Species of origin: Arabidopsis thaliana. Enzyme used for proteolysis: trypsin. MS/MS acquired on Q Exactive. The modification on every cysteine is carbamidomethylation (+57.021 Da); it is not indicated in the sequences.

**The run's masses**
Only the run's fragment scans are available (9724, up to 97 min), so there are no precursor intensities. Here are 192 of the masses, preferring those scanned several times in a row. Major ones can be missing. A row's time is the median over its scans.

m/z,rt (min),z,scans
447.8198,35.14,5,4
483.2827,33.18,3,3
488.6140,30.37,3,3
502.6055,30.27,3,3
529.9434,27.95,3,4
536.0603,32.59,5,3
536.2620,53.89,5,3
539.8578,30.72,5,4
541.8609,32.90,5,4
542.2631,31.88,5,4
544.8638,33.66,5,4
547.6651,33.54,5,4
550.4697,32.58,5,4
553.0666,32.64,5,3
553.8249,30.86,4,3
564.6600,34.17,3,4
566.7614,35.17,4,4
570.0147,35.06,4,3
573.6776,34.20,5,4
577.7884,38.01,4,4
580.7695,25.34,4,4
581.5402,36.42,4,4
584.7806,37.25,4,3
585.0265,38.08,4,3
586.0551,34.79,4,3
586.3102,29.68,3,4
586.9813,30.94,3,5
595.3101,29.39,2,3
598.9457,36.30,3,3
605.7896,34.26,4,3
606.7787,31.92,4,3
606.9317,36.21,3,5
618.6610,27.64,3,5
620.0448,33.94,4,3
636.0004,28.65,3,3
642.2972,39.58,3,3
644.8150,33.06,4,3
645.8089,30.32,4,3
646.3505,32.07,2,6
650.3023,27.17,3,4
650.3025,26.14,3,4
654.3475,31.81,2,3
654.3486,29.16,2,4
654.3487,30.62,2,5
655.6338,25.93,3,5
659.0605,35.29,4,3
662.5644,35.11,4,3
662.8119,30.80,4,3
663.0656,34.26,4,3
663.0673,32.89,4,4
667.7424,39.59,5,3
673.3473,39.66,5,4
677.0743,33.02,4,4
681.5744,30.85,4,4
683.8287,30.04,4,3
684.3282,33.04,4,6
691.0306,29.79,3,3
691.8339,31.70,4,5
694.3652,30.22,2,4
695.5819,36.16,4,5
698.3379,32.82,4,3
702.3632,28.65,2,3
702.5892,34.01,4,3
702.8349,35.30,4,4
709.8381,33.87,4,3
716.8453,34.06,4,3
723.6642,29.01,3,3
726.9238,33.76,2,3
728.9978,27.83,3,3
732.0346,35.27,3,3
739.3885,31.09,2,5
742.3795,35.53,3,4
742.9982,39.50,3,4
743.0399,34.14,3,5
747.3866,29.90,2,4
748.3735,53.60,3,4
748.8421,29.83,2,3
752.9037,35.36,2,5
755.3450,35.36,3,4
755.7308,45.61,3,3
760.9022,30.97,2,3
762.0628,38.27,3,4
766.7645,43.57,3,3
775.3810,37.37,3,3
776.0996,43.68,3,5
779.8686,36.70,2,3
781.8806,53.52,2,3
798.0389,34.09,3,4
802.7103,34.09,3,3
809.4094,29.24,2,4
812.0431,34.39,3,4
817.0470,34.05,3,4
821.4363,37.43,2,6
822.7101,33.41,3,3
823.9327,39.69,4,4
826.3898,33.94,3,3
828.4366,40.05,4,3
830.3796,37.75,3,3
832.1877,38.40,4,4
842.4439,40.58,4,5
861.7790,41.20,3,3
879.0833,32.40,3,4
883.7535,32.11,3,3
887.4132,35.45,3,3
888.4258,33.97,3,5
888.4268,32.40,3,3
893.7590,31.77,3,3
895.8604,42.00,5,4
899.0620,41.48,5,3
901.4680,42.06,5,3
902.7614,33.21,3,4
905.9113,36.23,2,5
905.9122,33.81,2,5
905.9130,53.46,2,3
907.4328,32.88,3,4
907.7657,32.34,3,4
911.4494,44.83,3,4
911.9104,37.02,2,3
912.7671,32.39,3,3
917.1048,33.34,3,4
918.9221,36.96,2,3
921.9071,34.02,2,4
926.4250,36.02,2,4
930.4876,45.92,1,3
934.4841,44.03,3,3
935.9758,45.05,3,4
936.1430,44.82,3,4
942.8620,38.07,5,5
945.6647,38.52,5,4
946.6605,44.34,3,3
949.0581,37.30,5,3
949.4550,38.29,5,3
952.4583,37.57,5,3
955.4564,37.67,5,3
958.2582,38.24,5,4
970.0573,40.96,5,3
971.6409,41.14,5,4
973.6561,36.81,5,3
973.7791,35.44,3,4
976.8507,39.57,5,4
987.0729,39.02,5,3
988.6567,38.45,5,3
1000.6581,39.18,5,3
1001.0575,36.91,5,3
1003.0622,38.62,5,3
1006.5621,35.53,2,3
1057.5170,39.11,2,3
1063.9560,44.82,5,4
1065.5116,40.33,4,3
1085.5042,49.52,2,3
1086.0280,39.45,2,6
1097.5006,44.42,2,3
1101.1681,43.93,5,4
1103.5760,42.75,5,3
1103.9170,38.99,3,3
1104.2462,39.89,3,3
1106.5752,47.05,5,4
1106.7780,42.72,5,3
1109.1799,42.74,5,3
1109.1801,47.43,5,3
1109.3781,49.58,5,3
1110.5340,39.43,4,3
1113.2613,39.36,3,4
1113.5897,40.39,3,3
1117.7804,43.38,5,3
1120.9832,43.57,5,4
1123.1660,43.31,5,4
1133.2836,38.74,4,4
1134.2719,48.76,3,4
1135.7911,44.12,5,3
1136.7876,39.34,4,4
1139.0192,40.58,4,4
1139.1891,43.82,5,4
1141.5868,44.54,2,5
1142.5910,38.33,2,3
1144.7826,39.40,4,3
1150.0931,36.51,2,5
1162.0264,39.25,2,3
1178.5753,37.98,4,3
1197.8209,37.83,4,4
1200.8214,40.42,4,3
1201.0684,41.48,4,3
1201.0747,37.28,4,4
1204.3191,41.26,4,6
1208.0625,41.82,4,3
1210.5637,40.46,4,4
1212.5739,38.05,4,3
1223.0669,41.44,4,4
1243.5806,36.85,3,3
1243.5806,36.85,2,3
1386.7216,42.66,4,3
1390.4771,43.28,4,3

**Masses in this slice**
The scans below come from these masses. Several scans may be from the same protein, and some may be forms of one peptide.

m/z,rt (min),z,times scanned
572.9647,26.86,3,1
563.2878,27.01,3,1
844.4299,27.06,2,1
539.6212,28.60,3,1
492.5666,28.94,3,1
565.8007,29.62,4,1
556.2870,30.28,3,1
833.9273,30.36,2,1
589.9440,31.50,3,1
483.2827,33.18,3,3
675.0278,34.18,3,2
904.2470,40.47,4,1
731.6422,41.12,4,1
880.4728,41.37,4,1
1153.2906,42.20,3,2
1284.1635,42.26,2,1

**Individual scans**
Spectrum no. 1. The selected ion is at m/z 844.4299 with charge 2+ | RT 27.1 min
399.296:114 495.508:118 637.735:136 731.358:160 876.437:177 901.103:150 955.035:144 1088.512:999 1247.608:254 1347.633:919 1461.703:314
What each peak is:
1088.512	y10
1347.633	y13
876.437	y8
Likeliest peptide: NILTSAPDGNREAAMK
Confidence in the match: possible

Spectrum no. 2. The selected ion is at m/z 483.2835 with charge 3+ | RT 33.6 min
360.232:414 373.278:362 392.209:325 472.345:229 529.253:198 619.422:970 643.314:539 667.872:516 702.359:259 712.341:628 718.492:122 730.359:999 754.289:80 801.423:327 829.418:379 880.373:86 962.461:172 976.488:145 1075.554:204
What each peak is:
730.359	b8
619.422	y5
712.341	b8-H2O
643.314	b7
667.872	y13^2
829.418	b9
373.278	y3
801.423	a9
702.359	a8
472.345	y4
1075.554	b11
976.488	b10
718.492	y6
Likeliest peptide: ISRGDGGSVFVLIK
Confidence in the match: probable

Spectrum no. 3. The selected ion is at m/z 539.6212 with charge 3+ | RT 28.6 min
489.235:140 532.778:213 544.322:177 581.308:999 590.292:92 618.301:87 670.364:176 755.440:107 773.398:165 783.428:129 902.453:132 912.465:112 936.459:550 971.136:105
What each peak is:
581.308	y9^2
936.459	y7
532.778	y8^2
544.322	y4
773.398	y6
Likeliest peptide: LNIDPKYNDQQLR
Confidence in the match: probable

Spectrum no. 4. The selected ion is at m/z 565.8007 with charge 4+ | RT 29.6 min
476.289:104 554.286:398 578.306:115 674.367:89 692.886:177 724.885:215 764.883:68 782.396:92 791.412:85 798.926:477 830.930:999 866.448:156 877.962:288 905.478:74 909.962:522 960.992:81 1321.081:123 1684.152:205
What each peak is:
830.930	y15^2
909.962	y17^2
798.926	y15-CH4SO^2
554.286	y15^3
877.962	y17-CH4SO^2
724.885	y13^2
692.886	y13-CH4SO^2
866.448	y16^2
476.289	y4
782.396	y14^2
Likeliest peptide: NILTSAPDGNREAAM(ox)KVLTSR
Confidence in the match: probable

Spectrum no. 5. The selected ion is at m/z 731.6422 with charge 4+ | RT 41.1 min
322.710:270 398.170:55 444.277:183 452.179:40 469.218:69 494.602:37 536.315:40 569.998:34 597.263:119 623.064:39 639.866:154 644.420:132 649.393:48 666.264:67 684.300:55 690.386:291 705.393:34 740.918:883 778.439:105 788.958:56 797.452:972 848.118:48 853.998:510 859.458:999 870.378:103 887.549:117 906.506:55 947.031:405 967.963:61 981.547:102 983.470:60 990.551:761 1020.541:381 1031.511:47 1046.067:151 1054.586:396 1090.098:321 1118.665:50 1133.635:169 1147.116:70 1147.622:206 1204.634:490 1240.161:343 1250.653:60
What each peak is:
859.458	y22^3
797.452	y13^2
740.918	y12^2
990.551	y16^2
853.998	y14^2
1204.634	y20^2
947.031	y15^2
1054.586	y17^2
1240.161	y21^2
1090.098	y18^2
690.386	y11^2
322.710	y5^2
444.277	y7^2
639.866	y10^2
1046.067	y17-NH3^2
644.420	y5
597.263	int PADNAQ
887.549	y7
981.547	y16-H2O^2
1147.116	y19^2
398.170	int PADN
Likeliest peptide: FSLPADNAQSWLLTTYLDKDIRISR
Confidence in the match: confident

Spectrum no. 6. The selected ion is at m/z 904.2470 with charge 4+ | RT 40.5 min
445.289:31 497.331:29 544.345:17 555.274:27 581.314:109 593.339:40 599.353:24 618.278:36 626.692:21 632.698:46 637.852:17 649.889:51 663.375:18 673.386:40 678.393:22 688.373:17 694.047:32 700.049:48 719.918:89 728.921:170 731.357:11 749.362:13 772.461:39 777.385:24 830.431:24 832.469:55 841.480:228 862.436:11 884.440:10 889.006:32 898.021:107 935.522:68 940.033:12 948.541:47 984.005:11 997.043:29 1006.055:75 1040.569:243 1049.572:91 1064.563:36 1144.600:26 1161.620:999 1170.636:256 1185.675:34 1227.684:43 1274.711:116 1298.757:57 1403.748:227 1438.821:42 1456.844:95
What each peak is:
1161.620	y10
1170.636	b21^2
1040.569	b19-H2O^2
841.480	b15^2
1403.748	y12
728.921	b13^2
1274.711	y11
581.314	y10^2
898.021	b16^2
1456.844	b13
1049.572	b19^2
719.918	b13-H2O^2
1006.055	b18^2
935.522	y8
1298.757	b11
832.469	b15-H2O^2
649.889	b11^2
700.049	b19^3
948.541	b17^2
632.698	b17^3
1438.821	b13-H2O
673.386	y6
593.339	b10^2
772.461	y7
1064.563	y9
618.278	int PEYVE
1185.675	b10
889.006	b16-H2O^2
997.043	b18-H2O^2
1144.600	y10-NH3
678.393	b12^2
637.852	y11^2
544.345	y5
940.033	b17-NH3^2
Likeliest peptide: RVQIKFEQGVIGTPQLTDSIEIPEYVEVLGQK
Confidence in the match: confident

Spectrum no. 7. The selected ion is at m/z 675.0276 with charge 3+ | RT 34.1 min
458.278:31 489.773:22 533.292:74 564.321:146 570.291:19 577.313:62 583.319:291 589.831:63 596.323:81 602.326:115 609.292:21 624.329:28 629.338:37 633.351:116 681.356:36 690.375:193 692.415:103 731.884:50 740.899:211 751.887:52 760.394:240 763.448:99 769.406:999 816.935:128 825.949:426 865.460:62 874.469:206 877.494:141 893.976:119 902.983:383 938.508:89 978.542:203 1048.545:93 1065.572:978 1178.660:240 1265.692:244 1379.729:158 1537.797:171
What each peak is:
769.406	y14^2
1065.572	y9
825.949	y15^2
902.983	y17^2
583.319	y16^3
1265.692	y11
1178.660	y10
760.394	y14-H2O^2
740.899	y13^2
874.469	y16^2
978.542	y8
690.375	y12^2
1537.797	y14
1379.729	y12
564.321	y4
877.494	y7
816.935	y15-H2O^2
893.976	y17-H2O^2
633.351	y11^2
602.326	y17^3
692.415	y5
763.448	y6
1048.545	y9-NH3
938.508	y18^2
533.292	y9^2
589.831	y10^2
865.460	y16-H2O^2
731.884	y13-H2O^2
681.356	y12-H2O^2
489.773	y8^2
570.291	int PLGTNS
Likeliest peptide: FAGPLGTNSISTNAKFEIR
Confidence in the match: confident

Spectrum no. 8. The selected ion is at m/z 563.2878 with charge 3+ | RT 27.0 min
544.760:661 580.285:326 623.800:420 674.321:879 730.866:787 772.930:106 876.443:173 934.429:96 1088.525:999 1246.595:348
Against scan 4, the neutral mass is about 572.33 Da lighter. Moved by the same mass, divided by the ion's charge: scan 4's y15^2 to 544.760 (y10^2 here), y16^2 to 580.285 (y11^2 here), y17^2 to 623.800 (y12^2 here).
What each peak is:
1088.525	y10
674.321	y13^2
730.866	y14^2
544.760	y10^2
623.800	y12^2
1246.595	y12
580.285	y11^2
876.443	y8
Likeliest peptide: NILTSAPDGNREAAMK
Confidence in the match: probable

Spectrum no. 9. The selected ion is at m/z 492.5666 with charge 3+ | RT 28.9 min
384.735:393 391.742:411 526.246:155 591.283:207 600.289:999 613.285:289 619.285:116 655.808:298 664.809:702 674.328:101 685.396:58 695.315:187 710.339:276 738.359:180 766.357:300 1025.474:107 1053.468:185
What each peak is:
600.289	y10^2
664.809	y11^2
766.357	b6
655.808	y11-H2O^2
613.285	y5
710.339	y6
591.283	y10-H2O^2
695.315	b5
738.359	a6
526.246	y4
Likeliest peptide: FEFRDAPSYSEK
Confidence in the match: confident

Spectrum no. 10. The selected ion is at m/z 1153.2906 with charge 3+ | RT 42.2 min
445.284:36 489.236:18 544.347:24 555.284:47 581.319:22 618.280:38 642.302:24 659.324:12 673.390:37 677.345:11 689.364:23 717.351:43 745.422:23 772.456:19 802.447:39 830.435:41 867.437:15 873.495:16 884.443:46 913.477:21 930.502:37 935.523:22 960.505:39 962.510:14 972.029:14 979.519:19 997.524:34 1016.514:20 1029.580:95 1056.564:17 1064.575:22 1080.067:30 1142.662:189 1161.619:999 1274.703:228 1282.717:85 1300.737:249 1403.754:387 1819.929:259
Compared with scan 6, the neutral mass is about 156.11 Da lighter. The peaks in common include scan 6's y6, y7, y8, y9, y10, y10^2, y11 and y12. Moved by the same mass: scan 6's b10 to 1029.580 (b9 here), b11 to 1142.662 (b10 here), b13 to 1300.737 (b12 here).
What each peak is:
1161.619	y10
1403.754	y12
1819.929	y16
1300.737	b12
1274.703	y11
1142.662	b10
1029.580	b9
1282.717	b12-H2O
555.284	int PQLTD
717.351	int PEYVEV
802.447	y14^2
618.280	int PEYVE
930.502	b8
673.390	y6
445.284	y4
544.347	y5
745.422	b6
1064.575	y9
935.523	y8
581.319	y10^2
913.477	b8-NH3
772.456	y7
489.236	int PEYV
873.495	b7
962.510	b18-H2O^2
Likeliest peptide: VQIKFEQGVIGTPQLTDSIEIPEYVEVLGQK
Confidence in the match: confident

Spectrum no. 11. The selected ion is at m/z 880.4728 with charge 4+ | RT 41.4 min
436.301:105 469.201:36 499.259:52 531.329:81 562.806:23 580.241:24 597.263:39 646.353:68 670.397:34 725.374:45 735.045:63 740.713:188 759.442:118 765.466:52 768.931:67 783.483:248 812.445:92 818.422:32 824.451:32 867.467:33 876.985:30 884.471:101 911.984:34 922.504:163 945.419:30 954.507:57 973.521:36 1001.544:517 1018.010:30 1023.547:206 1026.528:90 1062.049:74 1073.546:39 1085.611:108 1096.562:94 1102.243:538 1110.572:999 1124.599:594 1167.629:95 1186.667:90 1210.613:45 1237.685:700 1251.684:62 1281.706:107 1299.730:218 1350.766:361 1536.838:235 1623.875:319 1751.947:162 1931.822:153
What each peak is:
1110.572	y19^2
1237.685	y10
1124.599	y9
1102.243	y29^3
1001.544	y26^3
1350.766	y11
1623.875	y13
1536.838	y12
1299.730	b12
1023.547	y8
740.713	y19^3
922.504	y7
1751.947	y14
759.442	y6
1281.706	b12-H2O
884.471	b17^2
812.445	y13^2
1186.667	b11
1026.528	y17^2
531.329	y4
1062.049	y18^2
646.353	y5
768.931	y12^2
499.259	b5-H2O
1210.613	y21^2
597.263	int PADNAQ
670.397	int PPLKFS
911.984	y15^2
867.467	y14-H2O^2
824.451	b8
1018.010	y17-NH3^2
562.806	y9^2
Likeliest peptide: TISSQPPLKFSLPADNAQSWLLTTYLDKDIR
Confidence in the match: confident

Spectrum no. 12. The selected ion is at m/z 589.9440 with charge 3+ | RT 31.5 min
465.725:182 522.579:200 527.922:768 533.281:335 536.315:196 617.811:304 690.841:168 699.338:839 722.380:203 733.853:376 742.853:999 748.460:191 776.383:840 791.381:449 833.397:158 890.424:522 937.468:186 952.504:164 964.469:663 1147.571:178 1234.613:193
What each peak is:
742.853	y13^2
776.383	y7
699.338	y12^2
527.922	y14^3
890.424	y8
791.381	y14^2
733.853	y13-H2O^2
533.281	y5
617.811	y11^2
1234.613	y11
1147.571	y10
Likeliest peptide: DAPSYSEKNWGGGFPR
Confidence in the match: confident

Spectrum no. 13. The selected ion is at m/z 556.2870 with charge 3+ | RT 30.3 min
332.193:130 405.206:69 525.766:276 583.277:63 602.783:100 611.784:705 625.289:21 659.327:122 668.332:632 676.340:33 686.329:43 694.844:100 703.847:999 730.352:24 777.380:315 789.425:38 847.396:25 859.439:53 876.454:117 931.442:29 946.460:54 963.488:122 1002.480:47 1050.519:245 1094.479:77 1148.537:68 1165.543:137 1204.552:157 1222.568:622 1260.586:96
What each peak is:
703.847	y14^2
611.784	y12^2
668.332	y13^2
1222.568	y12
777.380	y15^2
525.766	y10^2
1050.519	y10
1204.552	y12-H2O
1165.543	y11
332.193	b3
659.327	y13-H2O^2
963.488	y9
876.454	y8
602.783	y12-H2O^2
694.844	y14-H2O^2
405.206	y4
1148.537	y11-NH3
583.277	y11^2
946.460	y9-NH3
859.439	y8-NH3
789.425	y7
676.340	y6
Likeliest peptide: IFALGDSSSLRDSNGK
Confidence in the match: confident

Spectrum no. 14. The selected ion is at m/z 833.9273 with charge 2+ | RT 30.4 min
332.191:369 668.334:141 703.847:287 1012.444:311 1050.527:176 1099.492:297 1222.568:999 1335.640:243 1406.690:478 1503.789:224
The same neutral mass as scan 13, at another charge and at about the same time. Recurring here: that scan's b3, y10, y12, y13^2 and y14^2.
What each peak is:
1222.568	y12
1406.690	y14
332.191	b3
703.847	y14^2
1335.640	y13
1050.527	y10
668.334	y13^2
Likeliest peptide: IFALGDSSSLRDSNGK
Confidence in the match: probable

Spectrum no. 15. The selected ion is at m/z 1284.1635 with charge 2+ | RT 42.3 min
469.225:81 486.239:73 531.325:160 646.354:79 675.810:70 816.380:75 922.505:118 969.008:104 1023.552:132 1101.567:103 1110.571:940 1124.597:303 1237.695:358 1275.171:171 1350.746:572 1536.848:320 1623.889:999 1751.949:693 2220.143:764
Relative to scan 11, the neutral mass is about 951.55 Da lighter. The peaks in common include that scan's y8, y9, y10, y11, y12, y13, y14 and y19^2.
What each peak is:
1623.889	y13
1110.571	y19^2
2220.143	y19
1751.949	y14
1350.746	y11
1237.695	y10
1536.848	y12
1124.597	y9
1275.171	parent-H2O^2
531.325	y4
1023.552	y8
922.505	y7
969.008	y16^2
1101.567	y19-H2O^2
646.354	y5
816.380	b8
Likeliest peptide: FSLPADNAQSWLLTTYLDKDIR
Confidence in the match: confident

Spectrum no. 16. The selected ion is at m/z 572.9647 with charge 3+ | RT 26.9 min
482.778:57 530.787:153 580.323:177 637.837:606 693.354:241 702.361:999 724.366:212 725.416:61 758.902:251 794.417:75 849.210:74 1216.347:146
What each peak is:
702.361	y12^2
637.837	y11^2
693.354	b12^2
794.417	y14^2
Likeliest peptide: ELAEMGLDRIAWGQK
Confidence in the match: probable

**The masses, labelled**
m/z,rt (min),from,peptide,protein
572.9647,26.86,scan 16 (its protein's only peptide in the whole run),ELAEMGLDRIAWGQK,SGS3 (rests on one peptide)
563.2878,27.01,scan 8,NILTSAPDGNREAAMK,NDC1
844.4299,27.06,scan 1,NILTSAPDGNREAAMK (uncertain),"NDC1, if the peptide is right"
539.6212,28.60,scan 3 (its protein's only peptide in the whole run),LNIDPKYNDQQLR,RPL1 (rests on one peptide)
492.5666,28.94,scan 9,FEFRDAPSYSEK,VTE1
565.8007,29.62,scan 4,NILTSAPDGNREAAM(ox)KVLTSR,NDC1
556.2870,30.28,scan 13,IFALGDSSSLRDSNGK,NDC1
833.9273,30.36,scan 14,IFALGDSSSLRDSNGK,NDC1
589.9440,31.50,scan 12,DAPSYSEKNWGGGFPR,VTE1
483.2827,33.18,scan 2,ISRGDGGSVFVLIK,PAP2
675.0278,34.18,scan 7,FAGPLGTNSISTNAKFEIR,PAP2
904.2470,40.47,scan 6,RVQIKFEQGVIGTPQLTDSIEIPEYVEVLGQK,PAP2
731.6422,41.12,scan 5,FSLPADNAQSWLLTTYLDKDIRISR,PAP2
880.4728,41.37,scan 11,TISSQPPLKFSLPADNAQSWLLTTYLDKDIR,PAP2
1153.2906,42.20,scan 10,VQIKFEQGVIGTPQLTDSIEIPEYVEVLGQK,PAP2
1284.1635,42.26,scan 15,FSLPADNAQSWLLTTYLDKDIR,PAP2

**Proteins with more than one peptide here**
- Scans 2, 5, 6, 7, 10, 11 and 15: 7 peptides of Probable plastid-lipid-associated protein 2, chloroplastic (PAP2, O49629). These scans cover residues 182-200, 204-235 and 258-302 of its 310 residues.
- Scans 4, 8, 13 and 14: 3 peptides of Alternative NAD(P)H-ubiquinone oxidoreductase C1, chloroplastic/mitochondrial (NDC1, Q8GXR9). These scans cover residues 282-302 and 391-406 of its 519 residues. Scan 1 may belong here too.
- Scans 9 and 12: 2 peptides of Tocopherol cyclase, chloroplastic (VTE1, Q94FY7). These scans cover residues 281-300 of its 488 residues.